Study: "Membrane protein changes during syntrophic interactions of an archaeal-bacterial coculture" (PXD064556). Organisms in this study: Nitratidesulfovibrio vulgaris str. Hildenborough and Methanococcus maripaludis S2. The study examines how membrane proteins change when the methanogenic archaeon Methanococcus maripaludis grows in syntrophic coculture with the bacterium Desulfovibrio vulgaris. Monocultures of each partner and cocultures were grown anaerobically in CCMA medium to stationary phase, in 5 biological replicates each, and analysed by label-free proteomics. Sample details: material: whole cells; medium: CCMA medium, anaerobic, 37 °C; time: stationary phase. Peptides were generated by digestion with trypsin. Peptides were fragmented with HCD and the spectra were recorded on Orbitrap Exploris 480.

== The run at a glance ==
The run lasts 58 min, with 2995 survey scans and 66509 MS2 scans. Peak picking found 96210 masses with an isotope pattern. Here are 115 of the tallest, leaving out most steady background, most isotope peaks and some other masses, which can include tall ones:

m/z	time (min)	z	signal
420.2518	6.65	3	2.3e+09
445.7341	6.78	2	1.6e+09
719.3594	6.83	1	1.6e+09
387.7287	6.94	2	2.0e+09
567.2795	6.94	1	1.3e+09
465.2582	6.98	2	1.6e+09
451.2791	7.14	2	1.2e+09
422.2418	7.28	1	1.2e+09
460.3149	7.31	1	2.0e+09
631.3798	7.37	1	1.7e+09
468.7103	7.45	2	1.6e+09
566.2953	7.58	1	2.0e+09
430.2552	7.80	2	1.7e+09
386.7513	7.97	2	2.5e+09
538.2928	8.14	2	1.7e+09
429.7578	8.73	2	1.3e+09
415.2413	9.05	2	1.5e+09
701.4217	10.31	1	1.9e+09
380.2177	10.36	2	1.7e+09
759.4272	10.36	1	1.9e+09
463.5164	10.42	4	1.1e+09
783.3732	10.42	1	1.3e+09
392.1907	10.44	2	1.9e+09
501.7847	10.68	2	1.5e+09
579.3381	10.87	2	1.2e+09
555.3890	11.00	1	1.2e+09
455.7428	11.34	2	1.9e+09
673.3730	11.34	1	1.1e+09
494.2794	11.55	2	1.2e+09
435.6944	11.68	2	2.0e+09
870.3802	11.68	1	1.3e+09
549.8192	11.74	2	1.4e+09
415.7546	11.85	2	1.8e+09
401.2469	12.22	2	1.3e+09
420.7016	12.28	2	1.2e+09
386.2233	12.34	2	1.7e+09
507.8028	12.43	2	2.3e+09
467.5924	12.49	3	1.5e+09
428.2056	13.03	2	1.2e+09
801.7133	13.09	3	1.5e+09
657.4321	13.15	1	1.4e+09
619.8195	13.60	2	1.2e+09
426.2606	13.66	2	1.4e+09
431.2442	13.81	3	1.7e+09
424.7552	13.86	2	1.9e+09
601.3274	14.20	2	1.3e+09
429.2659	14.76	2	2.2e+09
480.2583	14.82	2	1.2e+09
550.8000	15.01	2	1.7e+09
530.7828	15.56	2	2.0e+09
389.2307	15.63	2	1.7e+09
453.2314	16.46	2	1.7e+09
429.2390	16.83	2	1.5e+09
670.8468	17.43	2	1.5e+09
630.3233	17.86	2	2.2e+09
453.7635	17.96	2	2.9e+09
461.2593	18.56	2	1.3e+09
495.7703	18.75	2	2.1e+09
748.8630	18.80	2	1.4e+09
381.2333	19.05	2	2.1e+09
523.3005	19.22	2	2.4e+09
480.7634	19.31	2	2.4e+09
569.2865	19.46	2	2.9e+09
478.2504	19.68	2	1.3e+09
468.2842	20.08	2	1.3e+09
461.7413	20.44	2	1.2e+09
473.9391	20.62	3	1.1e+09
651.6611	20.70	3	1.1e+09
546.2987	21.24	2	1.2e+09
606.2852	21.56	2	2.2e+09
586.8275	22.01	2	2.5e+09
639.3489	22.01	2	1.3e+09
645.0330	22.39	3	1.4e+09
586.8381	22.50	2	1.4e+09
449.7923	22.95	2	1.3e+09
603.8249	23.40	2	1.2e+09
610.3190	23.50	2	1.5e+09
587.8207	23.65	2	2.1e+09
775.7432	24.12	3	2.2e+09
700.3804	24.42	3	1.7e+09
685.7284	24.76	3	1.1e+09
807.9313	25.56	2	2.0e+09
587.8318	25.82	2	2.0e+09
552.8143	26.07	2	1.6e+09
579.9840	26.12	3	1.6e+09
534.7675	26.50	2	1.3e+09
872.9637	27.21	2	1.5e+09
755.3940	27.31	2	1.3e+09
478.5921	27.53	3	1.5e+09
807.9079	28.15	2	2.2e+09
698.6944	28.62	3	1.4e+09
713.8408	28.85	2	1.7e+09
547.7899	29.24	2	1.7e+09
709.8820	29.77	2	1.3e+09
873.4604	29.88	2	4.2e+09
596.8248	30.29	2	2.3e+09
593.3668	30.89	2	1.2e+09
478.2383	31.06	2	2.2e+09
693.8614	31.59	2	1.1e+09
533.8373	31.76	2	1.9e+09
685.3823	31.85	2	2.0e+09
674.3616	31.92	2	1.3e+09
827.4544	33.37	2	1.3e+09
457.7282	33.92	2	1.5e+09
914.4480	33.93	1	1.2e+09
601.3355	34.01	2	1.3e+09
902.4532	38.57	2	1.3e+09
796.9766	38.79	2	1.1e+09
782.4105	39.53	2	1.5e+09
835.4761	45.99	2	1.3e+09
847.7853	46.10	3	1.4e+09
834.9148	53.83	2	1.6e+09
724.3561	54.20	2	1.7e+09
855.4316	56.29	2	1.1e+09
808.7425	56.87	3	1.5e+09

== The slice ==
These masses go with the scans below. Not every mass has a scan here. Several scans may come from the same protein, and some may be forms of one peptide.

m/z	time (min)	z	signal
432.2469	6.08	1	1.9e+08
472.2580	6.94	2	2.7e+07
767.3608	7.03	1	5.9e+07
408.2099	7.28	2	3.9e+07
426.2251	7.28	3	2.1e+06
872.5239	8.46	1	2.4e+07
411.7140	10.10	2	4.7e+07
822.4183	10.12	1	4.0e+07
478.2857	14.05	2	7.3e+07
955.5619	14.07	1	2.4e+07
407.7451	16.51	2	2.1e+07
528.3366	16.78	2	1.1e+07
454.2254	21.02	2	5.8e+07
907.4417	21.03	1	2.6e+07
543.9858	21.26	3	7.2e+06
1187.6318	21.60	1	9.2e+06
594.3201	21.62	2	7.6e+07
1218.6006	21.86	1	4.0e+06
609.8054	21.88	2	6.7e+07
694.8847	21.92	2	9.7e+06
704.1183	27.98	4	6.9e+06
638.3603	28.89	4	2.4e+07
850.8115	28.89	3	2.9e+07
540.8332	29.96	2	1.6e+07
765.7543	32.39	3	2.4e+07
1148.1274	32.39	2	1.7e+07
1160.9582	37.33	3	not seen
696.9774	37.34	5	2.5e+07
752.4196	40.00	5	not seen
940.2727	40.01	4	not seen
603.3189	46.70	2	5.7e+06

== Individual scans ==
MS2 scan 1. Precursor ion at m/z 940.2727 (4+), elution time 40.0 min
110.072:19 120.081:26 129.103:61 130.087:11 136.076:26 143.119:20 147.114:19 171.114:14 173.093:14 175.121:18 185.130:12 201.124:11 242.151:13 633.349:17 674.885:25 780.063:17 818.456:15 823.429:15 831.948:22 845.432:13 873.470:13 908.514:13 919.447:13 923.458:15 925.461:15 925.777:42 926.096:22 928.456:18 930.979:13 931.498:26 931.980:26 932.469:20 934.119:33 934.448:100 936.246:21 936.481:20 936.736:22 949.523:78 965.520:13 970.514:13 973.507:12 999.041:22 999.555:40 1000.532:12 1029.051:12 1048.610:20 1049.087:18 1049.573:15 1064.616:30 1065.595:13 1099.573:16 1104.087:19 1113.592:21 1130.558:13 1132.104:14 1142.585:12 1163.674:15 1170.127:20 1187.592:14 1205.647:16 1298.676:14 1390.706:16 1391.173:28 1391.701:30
Assigned peaks:
  175.121 y1 +R
  949.523 y18 2+
  633.349 y18 3+
  999.041 y19 2+ +V
  1170.127 y22 2+ +NEV
  1205.647 y23 2+ +A
  908.514 b8
  1064.616 b10 +GV
  1163.674 b11 +V
  674.885 b13 2+ +NA
  831.948 b16 2+ +ANE
  1104.087 y21-H2O 2+
  823.429 b16-NH3 2+
  970.514 b19-H2O 2+
  999.555 b20-NH3 2+
  110.072 immonium H
Possible sequences: {"EELARPLVGVVNAANEVVPGHIHLDDIAEAVKAGVR": "90%"}
Protein: Dihydroxy-acid dehydratase (ilvD, Q725Q1, Nitratidesulfovibrio vulgaris)

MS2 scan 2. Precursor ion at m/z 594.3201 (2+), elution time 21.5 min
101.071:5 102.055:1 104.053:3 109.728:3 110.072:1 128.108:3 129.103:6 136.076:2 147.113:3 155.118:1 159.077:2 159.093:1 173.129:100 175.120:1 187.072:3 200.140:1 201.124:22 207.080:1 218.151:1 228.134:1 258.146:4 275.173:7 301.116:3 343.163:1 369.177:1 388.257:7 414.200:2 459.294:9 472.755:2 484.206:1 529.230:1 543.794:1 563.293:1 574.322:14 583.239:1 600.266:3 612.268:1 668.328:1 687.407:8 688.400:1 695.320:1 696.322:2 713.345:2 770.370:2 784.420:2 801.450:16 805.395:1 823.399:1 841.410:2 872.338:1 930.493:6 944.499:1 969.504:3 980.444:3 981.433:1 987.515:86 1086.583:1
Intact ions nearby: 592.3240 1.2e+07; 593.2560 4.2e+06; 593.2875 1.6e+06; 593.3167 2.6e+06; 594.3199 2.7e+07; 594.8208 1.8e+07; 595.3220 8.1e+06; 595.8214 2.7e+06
Assigned peaks:
  147.113 y1 +K
  218.151 y2 +A
  275.173 y3 +G
  388.257 y4 +L
  459.294 y5 +A
  574.322 y6 +D
  687.407 y7 +L
  801.450 y8 +N
  930.493 y9 +E
  987.515 y10 +G
  1086.583 y11 +V
  543.794 y11 2+
  201.124 b2 +TV
  258.146 b3 +G
  129.103 y1-H2O
  200.140 y2-H2O
  784.420 y8-NH3
  969.504 y10-H2O
  369.177 b4-H2O
  484.206 b5-NH3
  173.129 a2
  159.077 internal GE-CO
  187.072 internal GE
  228.134 internal NL
  301.116 internal GEN
  343.163 internal NLD
  414.200 internal GENL
  102.055 immonium E
Possible sequences: {"TVGENLDALGAK": "99%"}
Protein: Dihydroxy-acid dehydratase (ilvD, Q725Q1, Nitratidesulfovibrio vulgaris)

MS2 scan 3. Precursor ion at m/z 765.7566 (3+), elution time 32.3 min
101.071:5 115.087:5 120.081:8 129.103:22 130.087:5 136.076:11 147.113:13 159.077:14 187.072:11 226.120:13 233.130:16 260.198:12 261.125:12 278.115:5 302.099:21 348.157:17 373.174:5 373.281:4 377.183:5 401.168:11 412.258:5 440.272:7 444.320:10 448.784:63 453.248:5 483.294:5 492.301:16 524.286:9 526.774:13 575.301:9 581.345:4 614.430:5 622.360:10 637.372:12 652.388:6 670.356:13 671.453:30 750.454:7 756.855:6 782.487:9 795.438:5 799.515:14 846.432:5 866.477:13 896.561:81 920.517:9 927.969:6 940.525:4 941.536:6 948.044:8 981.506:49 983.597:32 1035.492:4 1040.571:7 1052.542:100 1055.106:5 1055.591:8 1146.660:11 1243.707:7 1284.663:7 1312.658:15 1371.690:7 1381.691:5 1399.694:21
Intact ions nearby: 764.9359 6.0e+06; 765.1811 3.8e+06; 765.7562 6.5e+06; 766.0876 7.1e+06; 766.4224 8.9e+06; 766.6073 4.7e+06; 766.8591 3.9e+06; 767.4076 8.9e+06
Assigned peaks:
  147.113 y1 +K
  260.198 y2 +L
  373.281 y3 +I
  444.320 y4 +A
  614.430 y6 +GI
  671.453 y7 +G
  799.515 y8 +Q
  896.561 y9 +P
  448.784 y9 2+
  983.597 y10 +S
  492.301 y10 2+
  1146.660 y11 +Y
  1243.707 y12 +P
  622.360 y12 2+
  948.044 y18 2+
  187.072 b2 +DA
  302.099 b3 +D
  401.168 b4 +V
  670.356 b6 +IR
  866.477 b8 +PV
  981.506 b9 +D
  1052.542 b10 +A
  526.774 b10 2+
  575.301 b11 2+ +P
  1312.658 b12 +Y
  1399.694 b13 +S
  129.103 y1-H2O
  130.087 y1-NH3
  782.487 y8-NH3
  440.272 y9-NH3 2+
  483.294 y10-H2O 2+
  1381.691 b13-H2O
  159.077 a2
  373.174 a4
  1284.663 a12
  1371.690 a13
  226.120 internal PQ
  233.130 internal PY-CO
  261.125 internal PY
  348.157 internal PYS
  453.248 internal PQGGI
  524.286 internal PQGGIA
  101.071 immonium Q
  136.076 immonium Y
Possible sequences: {"DADVIRPVDAPYSPQGGIAILK": "99%"}
Protein: Dihydroxy-acid dehydratase (ilvD, Q725Q1, Nitratidesulfovibrio vulgaris)

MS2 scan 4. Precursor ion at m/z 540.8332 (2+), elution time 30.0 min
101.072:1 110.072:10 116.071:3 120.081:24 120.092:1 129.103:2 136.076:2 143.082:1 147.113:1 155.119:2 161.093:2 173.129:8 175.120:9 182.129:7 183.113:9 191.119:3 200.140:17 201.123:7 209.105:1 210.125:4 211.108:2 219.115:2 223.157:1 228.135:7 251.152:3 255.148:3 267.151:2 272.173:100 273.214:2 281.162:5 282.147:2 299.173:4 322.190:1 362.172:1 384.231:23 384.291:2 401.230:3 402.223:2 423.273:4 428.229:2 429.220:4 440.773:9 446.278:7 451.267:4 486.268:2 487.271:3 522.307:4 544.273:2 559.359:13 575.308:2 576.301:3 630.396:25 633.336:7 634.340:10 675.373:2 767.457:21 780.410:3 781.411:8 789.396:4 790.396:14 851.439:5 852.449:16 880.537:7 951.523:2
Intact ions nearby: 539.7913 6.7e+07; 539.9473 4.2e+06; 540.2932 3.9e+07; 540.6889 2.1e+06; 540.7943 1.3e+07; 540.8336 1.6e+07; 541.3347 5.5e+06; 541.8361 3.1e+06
Assigned peaks:
  175.120 y1 +R
  446.278 y4 +GLT
  559.359 y5 +L
  630.396 y6 +A
  767.457 y7 +H
  384.231 y7 2+
  880.537 y8 +L
  440.773 y8 2+
  201.123 b2 +SL
  451.267 b4 +LH
  522.307 b5 +A
  183.113 b2-H2O
  173.129 a2
  423.273 a4
  322.190 internal LHA
  110.072 immonium H
Possible sequences: {"SLLHALGLTR": "99%"}
Protein: Dihydroxy-acid dehydratase (ilvD, Q725Q1, Nitratidesulfovibrio vulgaris)
Looks chimeric with: QVAFFVDPR [z=2] - b2 228.135, y2 272.173, b3 299.173, y4 486.268, y5 633.336, y6 780.410, y7 851.439

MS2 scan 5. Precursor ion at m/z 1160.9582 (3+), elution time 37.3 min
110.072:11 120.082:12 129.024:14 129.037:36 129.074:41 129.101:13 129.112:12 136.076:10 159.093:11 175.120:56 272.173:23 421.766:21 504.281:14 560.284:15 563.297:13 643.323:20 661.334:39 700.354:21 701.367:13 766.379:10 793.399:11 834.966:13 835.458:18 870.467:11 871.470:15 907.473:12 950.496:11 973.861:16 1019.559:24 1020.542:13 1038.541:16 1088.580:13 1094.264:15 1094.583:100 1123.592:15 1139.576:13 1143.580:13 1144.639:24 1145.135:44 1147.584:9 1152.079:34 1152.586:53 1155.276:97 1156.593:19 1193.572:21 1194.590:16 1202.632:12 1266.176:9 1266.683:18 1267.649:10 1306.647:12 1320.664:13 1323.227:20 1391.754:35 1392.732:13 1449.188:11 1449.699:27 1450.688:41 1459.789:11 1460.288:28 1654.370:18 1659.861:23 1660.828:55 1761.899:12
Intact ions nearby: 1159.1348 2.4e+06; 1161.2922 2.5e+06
Assigned peaks:
  175.120 y1 +R
  421.766 y7 2+
  701.367 y12 2+
  834.966 y15 2+ +PAV
  1019.559 y20 2+
  1144.639 y22 2+ +LH
  1266.176 y24 2+ +QD
  1459.789 y27 2+ +HHI
  563.297 b6
  700.354 b7 +H
  950.496 b9 +HI
  1193.572 b11 +QD
  1306.647 b12 +L
  793.399 b15 2+ +HAA
  1155.276 precursor-NH3 3+
  110.072 immonium H
  1145.135 y22 2+ isotope
  1266.683 y24 2+ isotope
  1460.288 y27 2+ isotope
Possible sequences: {"LSPAGHHHIQDLHAAGGIPAVMAELDRIGLIDR": "90%"}
Protein: Dihydroxy-acid dehydratase (ilvD, Q725Q1, Nitratidesulfovibrio vulgaris)
Looks chimeric with: SKWSATPLPADVTAEFDTLDR [z=2] - y4 504.281, b5 560.284, b6 661.334, y6 766.379, b8 871.470

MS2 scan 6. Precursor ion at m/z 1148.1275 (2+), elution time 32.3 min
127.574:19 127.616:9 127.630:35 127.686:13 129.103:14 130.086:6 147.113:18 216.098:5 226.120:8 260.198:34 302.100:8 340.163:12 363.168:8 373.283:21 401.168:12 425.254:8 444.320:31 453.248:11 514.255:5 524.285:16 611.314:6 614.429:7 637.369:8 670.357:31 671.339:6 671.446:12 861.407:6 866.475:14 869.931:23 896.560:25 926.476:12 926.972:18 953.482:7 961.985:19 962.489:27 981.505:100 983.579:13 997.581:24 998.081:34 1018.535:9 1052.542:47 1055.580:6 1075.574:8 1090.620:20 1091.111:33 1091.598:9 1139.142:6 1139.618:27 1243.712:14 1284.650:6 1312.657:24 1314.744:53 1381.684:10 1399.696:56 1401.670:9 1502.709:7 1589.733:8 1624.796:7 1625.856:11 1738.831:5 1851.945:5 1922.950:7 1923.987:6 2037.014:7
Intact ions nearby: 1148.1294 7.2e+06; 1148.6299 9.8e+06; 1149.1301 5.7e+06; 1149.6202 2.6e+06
Same neutral mass as scan 3, in a different charge state and at about the same time. The peaks in common include that scan's y2, y3, y4, y6, y7, y9, y10 and y12.
Assigned peaks:
  147.113 y1 +K
  260.198 y2 +L
  373.283 y3 +I
  444.320 y4 +A
  614.429 y6 +GI
  671.446 y7 +G
  896.560 y9 +PQ
  983.579 y10 +S
  1243.712 y12 +PY
  1314.744 y13 +A
  997.581 y19 2+
  1090.620 y21 2+ +AD
  302.100 b3 +DAD
  401.168 b4 +V
  514.255 b5 +I
  670.357 b6 +R
  866.475 b8 +PV
  981.505 b9 +D
  1052.542 b10 +A
  1312.657 b12 +PY
  1399.696 b13 +S
  1624.796 b15 +PQ
  1738.831 b17 +GG
  869.931 b17 2+
  1851.945 b18 +I
  926.476 b18 2+
  1922.950 b19 +A
  961.985 b19 2+
  1018.535 b20 2+ +I
  129.103 y1-H2O
  130.086 y1-NH3
  1381.684 b13-H2O
  861.407 b17-NH3 2+
  953.482 b19-NH3 2+
  1139.618 precursor-NH3 2+
  226.120 internal PQ
  340.163 internal PQGG
  453.248 internal PQGGI
  524.285 internal PQGGIA
  926.972 b18 2+ isotope
  962.489 b19 2+ isotope
  998.081 y19 2+ isotope
Possible sequences: {"DADVIRPVDAPYSPQGGIAILK": "99%"}
Protein: Dihydroxy-acid dehydratase (ilvD, Q725Q1, Nitratidesulfovibrio vulgaris)

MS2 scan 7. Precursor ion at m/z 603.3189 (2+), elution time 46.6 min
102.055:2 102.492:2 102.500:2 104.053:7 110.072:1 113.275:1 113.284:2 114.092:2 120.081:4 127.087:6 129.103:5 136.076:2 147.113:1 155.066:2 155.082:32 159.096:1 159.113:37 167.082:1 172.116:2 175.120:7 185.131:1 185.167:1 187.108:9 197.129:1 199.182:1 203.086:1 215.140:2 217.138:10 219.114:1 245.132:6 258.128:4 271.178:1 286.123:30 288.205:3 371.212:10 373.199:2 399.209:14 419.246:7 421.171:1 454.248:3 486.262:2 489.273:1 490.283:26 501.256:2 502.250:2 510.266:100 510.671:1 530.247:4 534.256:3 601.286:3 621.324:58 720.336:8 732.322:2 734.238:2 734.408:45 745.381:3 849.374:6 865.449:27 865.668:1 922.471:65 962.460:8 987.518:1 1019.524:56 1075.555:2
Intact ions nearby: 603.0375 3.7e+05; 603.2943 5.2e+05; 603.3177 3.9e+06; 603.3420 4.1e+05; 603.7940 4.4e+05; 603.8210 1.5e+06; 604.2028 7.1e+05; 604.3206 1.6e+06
Assigned peaks:
  175.120 y1 +R
  288.205 y2 +L
  419.246 y3 +M
  490.283 y4 +A
  621.324 y5 +M
  734.408 y6 +L
  865.449 y7 +M
  922.471 y8 +G
  1019.524 y9 +P
  510.266 y9 2+
  187.108 b2 +SV
  271.178 y2-NH3
  159.113 a2
  127.087 internal PG-CO
  155.082 internal PG
  197.129 internal VP
  203.086 internal MA
  217.138 internal ML-CO
  245.132 internal ML
  286.123 internal PGM
  399.209 internal PGML
  530.247 internal PGMLM
  601.286 internal PGMLMA
  104.053 immonium M
Possible sequences: {"SVPGMLMAMLR": "99%"}
Protein: Dihydroxy-acid dehydratase (ilvD, Q725Q1, Nitratidesulfovibrio vulgaris)

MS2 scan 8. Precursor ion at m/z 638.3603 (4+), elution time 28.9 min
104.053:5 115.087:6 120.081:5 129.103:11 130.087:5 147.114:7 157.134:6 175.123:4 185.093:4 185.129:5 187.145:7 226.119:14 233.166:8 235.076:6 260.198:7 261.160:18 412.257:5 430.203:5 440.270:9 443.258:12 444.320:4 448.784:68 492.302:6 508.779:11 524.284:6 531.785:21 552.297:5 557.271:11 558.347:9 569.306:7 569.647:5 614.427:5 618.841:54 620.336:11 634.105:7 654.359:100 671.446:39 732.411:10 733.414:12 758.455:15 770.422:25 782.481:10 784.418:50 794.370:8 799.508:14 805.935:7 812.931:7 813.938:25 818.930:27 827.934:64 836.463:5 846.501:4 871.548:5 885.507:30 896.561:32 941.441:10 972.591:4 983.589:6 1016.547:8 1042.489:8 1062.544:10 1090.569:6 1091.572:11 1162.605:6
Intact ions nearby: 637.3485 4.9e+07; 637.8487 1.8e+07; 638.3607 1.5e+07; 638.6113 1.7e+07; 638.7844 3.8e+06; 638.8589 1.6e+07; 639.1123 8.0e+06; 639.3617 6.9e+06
Compared with scan 3, this peptide measures about 255.16 Da heavier. Shared peaks include that scan's y4, y6, y7, y8, y9, y9 2+, y10 and y10 2+. Moved by the same mass, divided by the ion's charge: scan 3's b3 to 557.271 (b5 here), b10 2+ to 654.359 (b12 2+ here).
Assigned peaks:
  147.114 y1 +K
  260.198 y2 +L
  187.145 y3 2+ +I
  444.320 y4 +A
  614.427 y6 +GI
  671.446 y7 +G
  799.508 y8 +Q
  896.561 y9 +P
  448.784 y9 2+
  983.589 y10 +S
  492.302 y10 2+
  557.271 b5
  618.841 b11 2+
  654.359 b12 2+ +A
  784.418 b14 2+ +PY
  827.934 b15 2+ +S
  552.297 b15 3+
  129.103 y1-H2O
  130.087 y1-NH3
  782.481 y8-NH3
  440.270 y9-NH3 2+
  818.930 b15-H2O 2+
  634.105 precursor-NH3 4+
  157.134 internal IA-CO
  185.093 internal SP
  185.129 internal IA
  226.119 internal PQ
  524.284 internal PQGGIA
Possible sequences: {"VRDADVIRPVDAPYSPQGGIAILK": "99%"}
Protein: Dihydroxy-acid dehydratase (ilvD, Q725Q1, Nitratidesulfovibrio vulgaris)

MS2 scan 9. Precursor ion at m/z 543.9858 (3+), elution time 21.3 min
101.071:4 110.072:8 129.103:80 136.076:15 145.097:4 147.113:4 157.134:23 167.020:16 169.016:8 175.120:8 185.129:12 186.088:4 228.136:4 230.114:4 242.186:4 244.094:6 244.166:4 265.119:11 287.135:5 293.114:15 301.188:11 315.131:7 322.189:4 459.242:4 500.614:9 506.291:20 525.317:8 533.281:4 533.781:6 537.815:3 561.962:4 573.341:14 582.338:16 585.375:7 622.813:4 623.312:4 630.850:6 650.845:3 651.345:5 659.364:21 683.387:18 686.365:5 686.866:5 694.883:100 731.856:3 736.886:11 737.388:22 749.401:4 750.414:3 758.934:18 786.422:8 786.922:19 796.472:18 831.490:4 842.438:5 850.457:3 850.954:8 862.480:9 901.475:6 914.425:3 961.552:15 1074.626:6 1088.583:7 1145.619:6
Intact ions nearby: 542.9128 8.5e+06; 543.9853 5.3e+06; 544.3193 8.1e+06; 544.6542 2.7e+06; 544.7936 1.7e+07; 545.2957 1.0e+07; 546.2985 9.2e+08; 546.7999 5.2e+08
Assigned peaks:
  147.113 y1 +K
  244.166 y2 +P
  301.188 y3 +G
  749.401 y6 +RYE
  862.480 y7 +I
  961.552 y8 +V
  1074.626 y9 +I
  537.815 y9 2+
  573.341 y10 2+ +A
  630.850 y11 2+ +D
  659.364 y12 2+ +G
  694.883 y13 2+ +A
  758.934 y14 2+ +K
  506.291 y14 3+
  242.186 b2 +IK
  129.103 y1-H2O
  650.845 y12-NH3 2+
  686.365 y13-NH3 2+
  750.414 y14-NH3 2+
  244.094 internal AGD
  315.131 internal AGDA
  136.076 immonium Y
  651.345 y12-NH3 2+ isotope
  686.866 y13-NH3 2+ isotope
Possible sequences: {"IKAGDAIVIRYEGPK": "99%"}
Protein: Dihydroxy-acid dehydratase (ilvD, Q725Q1, Nitratidesulfovibrio vulgaris)
Looks chimeric with: YELTGPPVGR [z=2] - y1 175.120, b2 293.114, y5 525.317, y6 582.338, y7 683.387, y8 796.472

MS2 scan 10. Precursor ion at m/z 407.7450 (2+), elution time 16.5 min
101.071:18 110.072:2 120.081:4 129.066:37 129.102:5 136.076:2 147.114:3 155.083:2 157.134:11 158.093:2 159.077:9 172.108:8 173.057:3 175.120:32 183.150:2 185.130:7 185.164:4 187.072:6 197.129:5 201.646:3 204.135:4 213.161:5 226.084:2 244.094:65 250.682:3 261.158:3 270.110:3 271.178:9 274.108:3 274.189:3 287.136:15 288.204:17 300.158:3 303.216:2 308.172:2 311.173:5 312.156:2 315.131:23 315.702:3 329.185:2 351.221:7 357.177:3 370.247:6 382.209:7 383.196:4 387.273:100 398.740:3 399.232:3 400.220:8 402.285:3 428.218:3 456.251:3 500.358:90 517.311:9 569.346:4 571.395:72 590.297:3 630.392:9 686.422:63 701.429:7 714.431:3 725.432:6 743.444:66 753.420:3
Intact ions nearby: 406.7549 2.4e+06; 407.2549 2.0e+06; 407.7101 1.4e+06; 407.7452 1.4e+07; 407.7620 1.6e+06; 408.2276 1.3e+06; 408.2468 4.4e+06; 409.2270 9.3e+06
Assigned peaks:
  175.120 y1 +R
  288.204 y2 +I
  387.273 y3 +V
  500.358 y4 +I
  250.682 y4 2+
  571.395 y5 +A
  686.422 y6 +D
  743.444 y7 +G
  129.066 b2 +AG
  244.094 b3 +D
  315.131 b4 +A
  428.218 b5 +I
  158.093 y1-NH3
  271.178 y2-NH3
  370.247 y3-NH3
  725.432 y7-H2O
  226.084 b3-H2O
  101.071 a2
  287.136 a4
  400.220 a5
  398.740 precursor-H2O 2+
  399.232 precursor-NH3 2+
  157.134 internal AI-CO
  159.077 internal DA-CO
  173.057 internal GD
  185.130 internal AI
  185.164 internal IV-CO
  187.072 internal DA
  213.161 internal IV
  300.158 internal DAI
  357.177 internal GDAI
Possible sequences: {"AGDAIVIR": "99%"}
Protein: Dihydroxy-acid dehydratase (ilvD, Q725Q1, Nitratidesulfovibrio vulgaris)

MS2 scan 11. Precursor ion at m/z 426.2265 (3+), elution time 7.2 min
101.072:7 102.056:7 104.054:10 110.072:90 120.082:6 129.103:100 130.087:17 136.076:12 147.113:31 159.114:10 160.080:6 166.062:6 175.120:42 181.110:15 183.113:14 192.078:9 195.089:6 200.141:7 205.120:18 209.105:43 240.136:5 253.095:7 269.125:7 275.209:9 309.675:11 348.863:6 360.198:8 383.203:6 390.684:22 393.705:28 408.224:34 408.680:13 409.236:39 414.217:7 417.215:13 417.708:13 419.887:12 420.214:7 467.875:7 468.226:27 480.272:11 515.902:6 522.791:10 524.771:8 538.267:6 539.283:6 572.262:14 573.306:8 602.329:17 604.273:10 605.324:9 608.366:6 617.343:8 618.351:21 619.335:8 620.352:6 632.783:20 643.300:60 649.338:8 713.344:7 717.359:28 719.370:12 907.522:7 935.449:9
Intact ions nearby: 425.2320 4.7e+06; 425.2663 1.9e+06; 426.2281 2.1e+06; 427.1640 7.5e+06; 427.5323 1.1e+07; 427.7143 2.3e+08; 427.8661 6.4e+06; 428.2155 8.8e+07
Assigned peaks:
  175.120 y1 +R
  409.236 y3 +PH
  205.120 y3 2+
  480.272 y4 +A
  608.366 y5 +K
  907.522 y8 +GLE
  522.791 y9 2+ +H
  348.863 y9 3+
  360.198 y6-H2O 2+
  102.056 immonium E
  104.054 immonium M
  110.072 immonium H
Possible sequences: {"MTHGLEKAPHR": "99%"}
Protein: Dihydroxy-acid dehydratase (ilvD, Q725Q1, Nitratidesulfovibrio vulgaris)

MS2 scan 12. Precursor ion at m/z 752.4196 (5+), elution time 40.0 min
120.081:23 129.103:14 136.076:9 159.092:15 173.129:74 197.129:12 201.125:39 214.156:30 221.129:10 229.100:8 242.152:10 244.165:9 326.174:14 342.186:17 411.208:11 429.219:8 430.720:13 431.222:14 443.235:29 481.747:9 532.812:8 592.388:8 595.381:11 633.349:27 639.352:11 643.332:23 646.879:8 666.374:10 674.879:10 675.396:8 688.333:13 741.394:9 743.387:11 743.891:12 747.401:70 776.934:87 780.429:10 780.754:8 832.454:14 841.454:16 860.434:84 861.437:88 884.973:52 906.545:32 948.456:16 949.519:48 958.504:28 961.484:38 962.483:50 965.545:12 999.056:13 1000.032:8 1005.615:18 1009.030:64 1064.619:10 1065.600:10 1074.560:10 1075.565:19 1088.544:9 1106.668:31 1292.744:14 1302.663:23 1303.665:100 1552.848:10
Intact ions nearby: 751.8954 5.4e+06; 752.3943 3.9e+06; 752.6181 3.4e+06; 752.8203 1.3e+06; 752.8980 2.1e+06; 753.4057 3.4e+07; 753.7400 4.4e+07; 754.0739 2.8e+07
Same neutral mass as scan 1, at another charge and at about the same time. Recurring here: scan 1's b10, b13 2+, y18 2+, y18 3+ and y19 2+.
Assigned peaks:
  747.401 y14 2+
  949.519 y18 2+
  633.349 y18 3+
  999.056 y19 2+ +V
  666.374 y19 3+
  780.429 y22 3+ +NEV
  965.545 b9
  1064.619 b10 +V
  532.812 b10 2+
  674.879 b13 2+ +VNA
Possible sequences: {"EELARPLVGVVNAANEVVPGHIHLDDIAEAVKAGVR": "60%"}
Protein: Dihydroxy-acid dehydratase (ilvD, Q725Q1, Nitratidesulfovibrio vulgaris), if the peptide is right
Looks chimeric with: QITFSEPYWTVSQVFVAKK [z=3] - b2 242.152, y5 592.388, y8 906.545, y9 1005.615, y10 1106.668, y11 1292.744, y13 1552.848

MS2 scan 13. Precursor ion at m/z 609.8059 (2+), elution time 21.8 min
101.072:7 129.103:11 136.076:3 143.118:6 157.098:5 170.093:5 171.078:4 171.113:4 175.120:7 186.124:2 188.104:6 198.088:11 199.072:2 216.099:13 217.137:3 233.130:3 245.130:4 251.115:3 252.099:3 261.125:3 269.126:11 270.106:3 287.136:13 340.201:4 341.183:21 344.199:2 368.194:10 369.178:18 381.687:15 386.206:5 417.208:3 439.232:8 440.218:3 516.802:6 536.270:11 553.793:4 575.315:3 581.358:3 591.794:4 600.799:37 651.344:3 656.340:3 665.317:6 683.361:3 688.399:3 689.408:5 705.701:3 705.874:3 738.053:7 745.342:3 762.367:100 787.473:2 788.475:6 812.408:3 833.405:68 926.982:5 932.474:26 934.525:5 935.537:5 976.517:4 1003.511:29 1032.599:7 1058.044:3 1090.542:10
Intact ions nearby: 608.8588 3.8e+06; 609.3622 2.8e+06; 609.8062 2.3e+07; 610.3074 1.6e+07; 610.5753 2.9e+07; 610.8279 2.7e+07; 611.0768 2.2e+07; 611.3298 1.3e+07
Assigned peaks:
  175.120 y1 +R
  536.270 y4 +MMV
  665.317 y5 +E
  762.367 y6 +P
  381.687 y6 2+
  833.405 y7 +A
  417.208 y7 2+
  932.474 y8 +V
  1003.511 y9 +A
  1090.542 y10 +S
  216.099 b2 +QS
  287.136 b3 +A
  386.206 b4 +V
  745.342 y6-NH3
  198.088 b2-H2O
  199.072 b2-NH3
  269.126 b3-H2O
  368.194 b4-H2O
  369.178 b4-NH3
  439.232 b5-H2O
  440.218 b5-NH3
  101.072 a1
  188.104 a2
  600.799 precursor-H2O 2+
  143.118 internal AV-CO
  171.113 internal AV
Possible sequences: {"QSAVAPEMMVR": "99%"}
Protein: Dihydroxy-acid dehydratase (ilvD, Q725Q1, Nitratidesulfovibrio vulgaris)

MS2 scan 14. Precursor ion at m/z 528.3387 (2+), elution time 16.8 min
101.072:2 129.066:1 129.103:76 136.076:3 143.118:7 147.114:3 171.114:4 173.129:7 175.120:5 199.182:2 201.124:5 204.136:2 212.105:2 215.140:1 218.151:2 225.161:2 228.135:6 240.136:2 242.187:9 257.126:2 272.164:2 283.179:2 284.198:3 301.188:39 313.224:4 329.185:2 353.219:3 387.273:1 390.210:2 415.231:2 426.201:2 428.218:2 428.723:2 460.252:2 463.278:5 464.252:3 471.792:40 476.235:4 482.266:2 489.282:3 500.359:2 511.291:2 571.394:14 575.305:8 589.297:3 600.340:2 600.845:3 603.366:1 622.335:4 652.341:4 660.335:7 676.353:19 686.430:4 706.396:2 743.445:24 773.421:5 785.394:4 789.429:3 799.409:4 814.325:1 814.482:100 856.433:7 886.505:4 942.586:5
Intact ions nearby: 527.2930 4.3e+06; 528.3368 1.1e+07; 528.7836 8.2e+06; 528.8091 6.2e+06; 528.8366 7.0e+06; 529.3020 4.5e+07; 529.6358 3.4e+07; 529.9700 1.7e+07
Against scan 10, this peptide measures about 241.19 Da heavier. Shared peaks include scan 10's y1, y3, y4, y5 and y7.
Assigned peaks:
  175.120 y1 +R
  387.273 y3 +VI
  500.359 y4 +I
  571.394 y5 +A
  743.445 y7 +GD
  814.482 y8 +A
  942.586 y9 +K
  471.792 y9 2+
  242.187 b2 +IK
  313.224 b3 +A
  463.278 y9-NH3 2+
  225.161 b2-NH3
  353.219 b4-NH3
  284.198 internal AIV
Possible sequences: {"IKAGDAIVIR": "99%"}
Protein: Dihydroxy-acid dehydratase (ilvD, Q725Q1, Nitratidesulfovibrio vulgaris)
Looks chimeric with: AGQFYVTNR [z=2] - b2 129.066, b3 257.126, y3 390.210, y4 489.282, y5 652.341, y6 799.409

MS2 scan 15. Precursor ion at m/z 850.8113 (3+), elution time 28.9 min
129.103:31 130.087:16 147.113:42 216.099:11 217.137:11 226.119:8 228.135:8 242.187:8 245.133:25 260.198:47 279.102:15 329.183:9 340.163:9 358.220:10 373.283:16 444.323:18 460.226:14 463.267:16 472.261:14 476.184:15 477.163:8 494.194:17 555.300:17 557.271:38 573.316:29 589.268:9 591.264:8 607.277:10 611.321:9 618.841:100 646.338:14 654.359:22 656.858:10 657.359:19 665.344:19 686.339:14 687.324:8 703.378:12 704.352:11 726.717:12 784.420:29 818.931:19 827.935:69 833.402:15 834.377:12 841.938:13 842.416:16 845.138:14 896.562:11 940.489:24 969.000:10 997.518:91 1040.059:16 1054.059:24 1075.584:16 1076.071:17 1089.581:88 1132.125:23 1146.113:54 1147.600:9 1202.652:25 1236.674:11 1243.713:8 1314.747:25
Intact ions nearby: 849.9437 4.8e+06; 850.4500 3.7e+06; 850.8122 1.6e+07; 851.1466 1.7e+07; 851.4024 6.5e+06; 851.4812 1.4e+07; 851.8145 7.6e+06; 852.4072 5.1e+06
The same neutral mass as scan 8, at another charge and at about the same time. Recurring here: that scan's b11 2+, b12 2+, b14 2+, b15 2+, y1, y2, y4 and y9.
Assigned peaks:
  147.113 y1 +K
  260.198 y2 +L
  373.283 y3 +I
  444.323 y4 +A
  896.562 y9
  1243.713 y12 +PYS
  1314.747 y13 +A
  557.271 b5
  463.267 b8 2+ +VIR
  1236.674 b11 +PVD
  618.841 b11 2+
  654.359 b12 2+ +A
  784.420 b14 2+ +PY
  827.935 b15 2+ +S
  940.489 b17 2+ +PQ
  969.000 b18 2+ +G
  997.518 b19 2+ +G
  1054.059 b20 2+ +I
  1089.581 b21 2+ +A
  1146.113 b22 2+ +I
  1202.652 b23 2+ +L
  129.103 y1-H2O
  130.087 y1-NH3
  242.187 y2-H2O
  818.931 b15-H2O 2+
  845.138 precursor-NH3 3+
  226.119 internal PQ
  228.135 internal GGI
  340.163 internal PQGG
Possible sequences: {"VRDADVIRPVDAPYSPQGGIAILK": "99%"}
Protein: Dihydroxy-acid dehydratase (ilvD, Q725Q1, Nitratidesulfovibrio vulgaris)

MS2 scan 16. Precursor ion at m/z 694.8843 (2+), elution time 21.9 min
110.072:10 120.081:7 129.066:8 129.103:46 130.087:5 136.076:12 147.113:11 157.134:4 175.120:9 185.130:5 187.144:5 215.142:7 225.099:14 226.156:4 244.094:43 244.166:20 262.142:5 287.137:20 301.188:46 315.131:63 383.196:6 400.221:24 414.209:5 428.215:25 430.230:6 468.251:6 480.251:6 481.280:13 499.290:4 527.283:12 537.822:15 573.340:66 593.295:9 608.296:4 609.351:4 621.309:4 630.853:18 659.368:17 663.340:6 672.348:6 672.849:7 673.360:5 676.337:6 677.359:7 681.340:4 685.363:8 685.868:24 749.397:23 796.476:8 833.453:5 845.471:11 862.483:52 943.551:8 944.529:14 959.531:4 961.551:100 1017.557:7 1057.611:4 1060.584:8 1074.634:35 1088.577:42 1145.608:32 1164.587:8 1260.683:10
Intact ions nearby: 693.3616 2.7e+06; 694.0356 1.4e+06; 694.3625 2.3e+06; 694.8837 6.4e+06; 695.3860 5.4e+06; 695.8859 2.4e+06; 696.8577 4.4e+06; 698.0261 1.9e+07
Relative to scan 9, the neutral mass is about 241.18 Da lighter. The peaks in common include scan 9's y6, y7, y8, y9, y9 2+, y10 2+, y11 2+ and y12 2+.
Assigned peaks:
  147.113 y1 +K
  244.166 y2 +P
  301.188 y3 +G
  430.230 y4 +E
  593.295 y5 +Y
  749.397 y6 +R
  862.483 y7 +I
  961.551 y8 +V
  481.280 y8 2+
  1074.634 y9 +I
  537.822 y9 2+
  573.340 y10 2+ +A
  630.853 y11 2+ +D
  659.368 y12 2+ +G
  129.066 b2 +AG
  244.094 b3 +D
  315.131 b4 +A
  428.215 b5 +I
  527.283 b6 +V
  796.476 b8 +IR
  959.531 b9 +Y
  1088.577 b10 +E
  1145.608 b11 +G
  129.103 y1-H2O
  130.087 y1-NH3
  226.156 y2-H2O
  944.529 y8-NH3
  1057.611 y9-NH3
  287.137 a4
  400.221 a5
  499.290 a6
  1060.584 a10
  157.134 internal AI-CO
  185.130 internal AI
  136.076 immonium Y
Possible sequences: {"AGDAIVIRYEGPK": "99%"}
Protein: Dihydroxy-acid dehydratase (ilvD, Q725Q1, Nitratidesulfovibrio vulgaris)

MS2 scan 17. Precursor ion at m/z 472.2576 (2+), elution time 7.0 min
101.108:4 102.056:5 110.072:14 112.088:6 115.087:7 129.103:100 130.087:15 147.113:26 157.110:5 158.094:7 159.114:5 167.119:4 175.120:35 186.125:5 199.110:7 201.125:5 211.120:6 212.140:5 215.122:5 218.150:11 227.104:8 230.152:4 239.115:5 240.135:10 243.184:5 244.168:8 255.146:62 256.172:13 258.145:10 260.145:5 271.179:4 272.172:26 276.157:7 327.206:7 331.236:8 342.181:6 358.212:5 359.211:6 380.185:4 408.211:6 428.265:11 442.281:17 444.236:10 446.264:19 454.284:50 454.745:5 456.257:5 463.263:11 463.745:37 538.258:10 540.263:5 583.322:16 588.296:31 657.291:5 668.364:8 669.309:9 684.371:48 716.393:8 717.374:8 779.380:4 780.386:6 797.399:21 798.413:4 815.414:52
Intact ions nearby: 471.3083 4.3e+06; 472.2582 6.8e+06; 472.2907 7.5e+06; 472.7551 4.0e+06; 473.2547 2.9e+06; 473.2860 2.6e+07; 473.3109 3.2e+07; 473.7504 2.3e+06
Assigned peaks:
  147.113 y1 +K
  276.157 y2 +E
  446.264 y4 +GL
  583.322 y5 +H
  684.371 y6 +T
  815.414 y7 +M
  408.211 y7 2+
  260.145 b2 +KM
  668.364 b6
  797.399 b7 +E
  129.103 y1-H2O
  130.087 y1-NH3
  258.145 y2-H2O
  215.122 y4-NH3 2+
  101.108 a1
  463.745 precursor-NH3 2+
  102.056 immonium E
  110.072 immonium H
Possible sequences: {"KMTHGLEK": "99%"}
Protein: Dihydroxy-acid dehydratase (ilvD, Q725Q1, Nitratidesulfovibrio vulgaris)

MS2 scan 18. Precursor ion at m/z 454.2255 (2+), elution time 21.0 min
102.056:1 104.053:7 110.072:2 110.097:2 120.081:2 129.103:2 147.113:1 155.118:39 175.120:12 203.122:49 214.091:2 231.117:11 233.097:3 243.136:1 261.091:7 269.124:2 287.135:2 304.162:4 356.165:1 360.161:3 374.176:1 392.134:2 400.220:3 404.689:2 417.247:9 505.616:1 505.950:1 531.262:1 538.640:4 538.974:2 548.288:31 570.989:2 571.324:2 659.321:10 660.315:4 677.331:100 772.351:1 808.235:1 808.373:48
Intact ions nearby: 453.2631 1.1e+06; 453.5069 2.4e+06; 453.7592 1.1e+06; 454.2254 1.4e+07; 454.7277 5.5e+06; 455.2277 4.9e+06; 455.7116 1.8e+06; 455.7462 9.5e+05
Assigned peaks:
  175.120 y1 +R
  304.162 y2 +E
  417.247 y3 +L
  548.288 y4 +M
  677.331 y5 +E
  808.373 y6 +M
  404.689 y6 2+
  231.117 b2 +VM
  360.161 b3 +E
  287.135 y2-NH3
  400.220 y3-NH3
  531.262 y4-NH3
  659.321 y5-H2O
  203.122 a2
  233.097 internal ME-CO
  243.136 internal LE
  261.091 internal ME
  356.165 internal EML-H2O
  374.176 internal EML
  392.134 internal MEM
  102.056 immonium E
  104.053 immonium M
Possible sequences: {"VMEMLER": "99%"}
Protein: Dihydroxy-acid dehydratase (ilvD, Q725Q1, Nitratidesulfovibrio vulgaris)

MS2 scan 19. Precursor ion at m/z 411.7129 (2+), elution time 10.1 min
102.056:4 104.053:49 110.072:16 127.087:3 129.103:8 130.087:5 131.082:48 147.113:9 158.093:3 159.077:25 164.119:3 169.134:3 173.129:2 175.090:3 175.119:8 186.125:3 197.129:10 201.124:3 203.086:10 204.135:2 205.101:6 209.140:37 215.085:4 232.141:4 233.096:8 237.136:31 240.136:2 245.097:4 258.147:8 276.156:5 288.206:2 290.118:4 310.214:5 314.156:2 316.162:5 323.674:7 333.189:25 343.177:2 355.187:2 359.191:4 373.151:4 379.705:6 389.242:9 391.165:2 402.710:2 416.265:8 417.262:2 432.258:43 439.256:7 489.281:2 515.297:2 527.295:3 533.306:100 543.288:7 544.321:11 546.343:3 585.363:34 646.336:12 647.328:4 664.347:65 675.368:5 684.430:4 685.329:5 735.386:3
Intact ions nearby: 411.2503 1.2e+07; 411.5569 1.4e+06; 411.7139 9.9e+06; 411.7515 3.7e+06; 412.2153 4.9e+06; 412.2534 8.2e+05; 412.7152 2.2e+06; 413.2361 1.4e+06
Assigned peaks:
  175.119 y1 +R
  232.141 y2 +G
  333.189 y3 +T
  432.258 y4 +V
  533.306 y5 +T
  664.347 y6 +M
  735.386 y7 +A
  159.077 b2 +SA
  290.118 b3 +M
  391.165 b4 +T
  158.093 y1-NH3
  316.162 y3-NH3
  515.297 y5-H2O
  646.336 y6-H2O
  323.674 y6-H2O 2+
  359.191 y7-H2O 2+
  131.082 a2
  402.710 precursor-H2O 2+
  173.129 internal TV-CO
  175.090 internal AM-CO
  201.124 internal TV
  203.086 internal AM
  205.101 internal MT-CO
  215.085 internal MT-H2O
  233.096 internal MT
  240.136 internal VTG-H2O
  258.147 internal VTG
  104.053 immonium M
Possible sequences: {"SAMTVTGR": "99%"}
Protein: Dihydroxy-acid dehydratase (ilvD, Q725Q1, Nitratidesulfovibrio vulgaris)
Looks chimeric with: HVPVIEK [z=2] - y1 147.113, b2 237.136, y2 276.156, y3 389.242, b5 546.343, y5 585.363, y6 684.430

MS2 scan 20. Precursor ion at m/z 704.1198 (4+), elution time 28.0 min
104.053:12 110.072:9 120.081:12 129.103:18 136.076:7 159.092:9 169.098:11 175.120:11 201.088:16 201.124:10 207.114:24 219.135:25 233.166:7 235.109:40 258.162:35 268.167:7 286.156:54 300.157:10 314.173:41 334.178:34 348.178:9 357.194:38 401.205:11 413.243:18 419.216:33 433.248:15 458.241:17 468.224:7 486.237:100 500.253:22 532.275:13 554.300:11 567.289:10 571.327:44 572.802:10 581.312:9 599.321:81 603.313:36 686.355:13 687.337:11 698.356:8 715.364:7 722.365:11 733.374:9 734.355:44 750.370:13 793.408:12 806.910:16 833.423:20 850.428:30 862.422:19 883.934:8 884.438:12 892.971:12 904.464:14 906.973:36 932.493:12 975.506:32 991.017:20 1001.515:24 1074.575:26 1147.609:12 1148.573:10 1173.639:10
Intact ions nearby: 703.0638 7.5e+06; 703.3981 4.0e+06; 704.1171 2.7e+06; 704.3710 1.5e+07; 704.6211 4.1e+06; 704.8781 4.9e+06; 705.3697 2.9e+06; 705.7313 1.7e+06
Assigned peaks:
  175.120 y1 +R
  532.275 y4 +ELD
  603.313 y5 +A
  734.355 y6 +M
  833.423 y7 +V
  904.464 y8 +A
  1001.515 y9 +P
  201.124 b2 +LS
  419.216 b8 2+
  722.365 b13 2+
  793.408 b15 2+ +AA
  850.428 b17 2+ +GG
  567.289 b17 3+
  906.973 b18 2+ +I
  991.017 b20 2+ +PA
  932.493 b9-H2O
  268.167 internal GIP
  314.173 internal AEL
  104.053 immonium M
  110.072 immonium H
Possible sequences: {"LSPAGHHHIQDLHAAGGIPAVMAELDR": "90%"}
Protein: Dihydroxy-acid dehydratase (ilvD, Q725Q1, Nitratidesulfovibrio vulgaris)
Looks chimeric with: SFVVIEKTENLE [z=2] - b2 235.109, b3 334.178, b4 433.248, y6 733.374, y7 862.422, y8 975.506, y9 1074.575, b10 1147.609, y10 1173.639

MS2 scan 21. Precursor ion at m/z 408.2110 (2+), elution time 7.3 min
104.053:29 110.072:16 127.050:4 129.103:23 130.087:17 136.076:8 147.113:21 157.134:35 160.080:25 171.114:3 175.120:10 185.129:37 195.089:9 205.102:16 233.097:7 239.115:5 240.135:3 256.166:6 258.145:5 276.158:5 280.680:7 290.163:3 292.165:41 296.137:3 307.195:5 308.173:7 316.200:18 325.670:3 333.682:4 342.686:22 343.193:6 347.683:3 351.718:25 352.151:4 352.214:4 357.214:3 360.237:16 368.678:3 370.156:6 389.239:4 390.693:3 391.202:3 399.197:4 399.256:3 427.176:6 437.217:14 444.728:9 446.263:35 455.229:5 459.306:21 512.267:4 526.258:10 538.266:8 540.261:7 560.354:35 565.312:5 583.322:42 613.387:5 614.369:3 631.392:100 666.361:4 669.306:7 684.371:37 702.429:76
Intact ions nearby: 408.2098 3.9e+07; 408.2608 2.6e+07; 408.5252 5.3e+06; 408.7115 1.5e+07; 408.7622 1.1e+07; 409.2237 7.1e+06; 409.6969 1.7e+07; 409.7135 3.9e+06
Relative to scan 17, this peptide measures about 128.09 Da lighter. Shared peaks include that scan's y1, y2, y4, y5 and y6. Moved by the same mass: that scan's b6 to 540.261 (b5 here), b7 to 669.306 (b6 here).
Assigned peaks:
  147.113 y1 +K
  276.158 y2 +E
  389.239 y3 +L
  446.263 y4 +G
  583.322 y5 +H
  292.165 y5 2+
  684.371 y6 +T
  342.686 y6 2+
  233.097 b2 +MT
  370.156 b3 +H
  427.176 b4 +G
  540.261 b5 +L
  669.306 b6 +E
  129.103 y1-H2O
  130.087 y1-NH3
  258.145 y2-H2O
  565.312 y5-H2O
  666.361 y6-H2O
  333.682 y6-H2O 2+
  205.102 a2
  512.267 a5
  296.137 internal THG
  308.173 internal HGL
  437.217 internal HGLE
  104.053 immonium M
  110.072 immonium H
Possible sequences: {"MTHGLEK": "99%"}
Protein: Dihydroxy-acid dehydratase (ilvD, Q725Q1, Nitratidesulfovibrio vulgaris)

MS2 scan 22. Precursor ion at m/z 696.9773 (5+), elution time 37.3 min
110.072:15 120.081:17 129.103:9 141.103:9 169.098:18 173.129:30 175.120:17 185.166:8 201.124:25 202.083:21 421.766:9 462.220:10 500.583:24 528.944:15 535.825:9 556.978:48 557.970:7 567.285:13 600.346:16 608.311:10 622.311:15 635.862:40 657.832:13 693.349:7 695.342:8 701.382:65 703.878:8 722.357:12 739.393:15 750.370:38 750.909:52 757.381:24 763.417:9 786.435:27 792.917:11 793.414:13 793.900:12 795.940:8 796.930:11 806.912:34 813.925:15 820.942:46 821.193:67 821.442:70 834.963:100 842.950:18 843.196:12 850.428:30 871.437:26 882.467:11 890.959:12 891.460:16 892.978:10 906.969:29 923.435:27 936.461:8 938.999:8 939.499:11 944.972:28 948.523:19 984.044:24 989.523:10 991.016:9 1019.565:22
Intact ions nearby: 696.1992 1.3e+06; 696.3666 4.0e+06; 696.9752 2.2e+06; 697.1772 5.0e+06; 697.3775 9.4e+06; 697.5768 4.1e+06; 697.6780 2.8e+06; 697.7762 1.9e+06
Same neutral mass as scan 5, in a different charge state and at about the same time. Shared peaks include scan 5's y1, y7 2+, y12 2+, y15 2+ and y20 2+.
Assigned peaks:
  175.120 y1 +R
  421.766 y7 2+
  535.825 y9 2+ +LD
  600.346 y10 2+ +E
  635.862 y11 2+ +A
  701.382 y12 2+ +M
  786.435 y14 2+ +AV
  834.963 y15 2+ +P
  556.978 y15 3+
  948.523 y18 2+ +GGI
  984.044 y19 2+ +A
  1019.565 y20 2+ +A
  201.124 b2 +LS
  850.428 b17 2+
  567.285 b17 3+
  906.969 b18 2+ +I
  991.016 b20 2+ +PA
  173.129 a2
  141.103 internal PA-CO
  169.098 internal PA
  110.072 immonium H
Possible sequences: {"LSPAGHHHIQDLHAAGGIPAVMAELDRIGLIDR": "90%"}
Protein: Dihydroxy-acid dehydratase (ilvD, Q725Q1, Nitratidesulfovibrio vulgaris)

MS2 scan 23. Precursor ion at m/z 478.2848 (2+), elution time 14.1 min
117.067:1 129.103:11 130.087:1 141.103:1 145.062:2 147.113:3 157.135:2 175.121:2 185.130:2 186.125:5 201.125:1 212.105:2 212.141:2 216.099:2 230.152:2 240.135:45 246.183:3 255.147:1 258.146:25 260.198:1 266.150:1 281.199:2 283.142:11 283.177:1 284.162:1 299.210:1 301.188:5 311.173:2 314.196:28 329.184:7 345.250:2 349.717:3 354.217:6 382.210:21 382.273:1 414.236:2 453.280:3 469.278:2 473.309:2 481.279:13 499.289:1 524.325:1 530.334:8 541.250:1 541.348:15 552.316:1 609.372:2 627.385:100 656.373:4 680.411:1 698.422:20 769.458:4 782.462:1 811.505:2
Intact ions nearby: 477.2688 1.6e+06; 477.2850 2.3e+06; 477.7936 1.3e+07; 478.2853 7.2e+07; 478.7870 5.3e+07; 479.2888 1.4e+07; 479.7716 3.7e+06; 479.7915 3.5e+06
Assigned peaks:
  147.113 y1 +K
  246.183 y2 +V
  345.250 y3 +V
  473.309 y5 +GA
  530.334 y6 +G
  627.385 y7 +P
  314.196 y7 2+
  698.422 y8 +A
  349.717 y8 2+
  811.505 y9 +L
  145.062 b2 +GS
  258.146 b3 +L
  329.184 b4 +A
  129.103 y1-H2O
  130.087 y1-NH3
  240.135 b3-H2O
  311.173 b4-H2O
  117.067 a2
  230.152 a3
  301.188 a4
  469.278 precursor-H2O 2+
  157.135 internal LA-CO
  185.130 internal LA
  201.125 internal SL
  212.105 internal PGG
  283.142 internal APGG
  382.210 internal PGGAV
  481.279 internal PGGAVV
Possible sequences: {"GSLAPGGAVVK": "99%"}
Protein: Dihydroxy-acid dehydratase (ilvD, Q725Q1, Nitratidesulfovibrio vulgaris)
Looks chimeric with: GKLDPVIGR [z=2] - y1 175.121, b2 186.125, b3 299.210, b4 414.236, y5 541.348, y6 656.373, y7 769.458

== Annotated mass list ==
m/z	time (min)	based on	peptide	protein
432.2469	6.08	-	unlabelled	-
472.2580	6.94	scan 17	KMTHGLEK	ilvD
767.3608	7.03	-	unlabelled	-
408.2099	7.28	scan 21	MTHGLEK	ilvD
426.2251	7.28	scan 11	MTHGLEKAPHR	ilvD
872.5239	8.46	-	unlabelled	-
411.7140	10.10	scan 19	SAMTVTGR	ilvD
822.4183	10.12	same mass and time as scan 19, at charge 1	SAMTVTGR	ilvD
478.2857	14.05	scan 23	GSLAPGGAVVK	ilvD
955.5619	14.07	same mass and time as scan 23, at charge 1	GSLAPGGAVVK	ilvD
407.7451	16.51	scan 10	AGDAIVIR	ilvD
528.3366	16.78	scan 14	IKAGDAIVIR	ilvD
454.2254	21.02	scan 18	VMEMLER	ilvD
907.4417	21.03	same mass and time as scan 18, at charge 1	VMEMLER	ilvD
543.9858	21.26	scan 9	IKAGDAIVIRYEGPK	ilvD
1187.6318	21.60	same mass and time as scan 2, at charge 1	TVGENLDALGAK	ilvD
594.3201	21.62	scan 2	TVGENLDALGAK	ilvD
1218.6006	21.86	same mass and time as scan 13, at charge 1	QSAVAPEMMVR	ilvD
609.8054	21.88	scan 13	QSAVAPEMMVR	ilvD
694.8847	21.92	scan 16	AGDAIVIRYEGPK	ilvD
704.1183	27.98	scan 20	LSPAGHHHIQDLHAAGGIPAVMAELDR	ilvD
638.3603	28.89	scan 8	VRDADVIRPVDAPYSPQGGIAILK	ilvD
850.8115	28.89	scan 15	VRDADVIRPVDAPYSPQGGIAILK	ilvD
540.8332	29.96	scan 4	SLLHALGLTR	ilvD
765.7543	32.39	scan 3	DADVIRPVDAPYSPQGGIAILK	ilvD
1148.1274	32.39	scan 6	DADVIRPVDAPYSPQGGIAILK	ilvD
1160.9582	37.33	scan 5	LSPAGHHHIQDLHAAGGIPAVMAELDRIGLIDR	ilvD
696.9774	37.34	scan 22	LSPAGHHHIQDLHAAGGIPAVMAELDRIGLIDR	ilvD
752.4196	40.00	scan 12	EELARPLVGVVNAANEVVPGHIHLDDIAEAVKAGVR (uncertain)	ilvD, if the peptide is right
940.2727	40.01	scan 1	EELARPLVGVVNAANEVVPGHIHLDDIAEAVKAGVR	ilvD
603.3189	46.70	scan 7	SVPGMLMAMLR	ilvD

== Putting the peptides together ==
- Scans 1, 2, 3, 4, 5, 6, 7, 8, 9, 10, 11, 13, 14, 15, 16, 17, 18, 19, 20, 21, 22 and 23: 19 peptides of Dihydroxy-acid dehydratase (ilvD, Q725Q1, Nitratidesulfovibrio vulgaris). These scans cover residues 5-62, 122-132, 235-241, 303-401 and 423-437 of its 554 residues. Scan 12 may belong here too.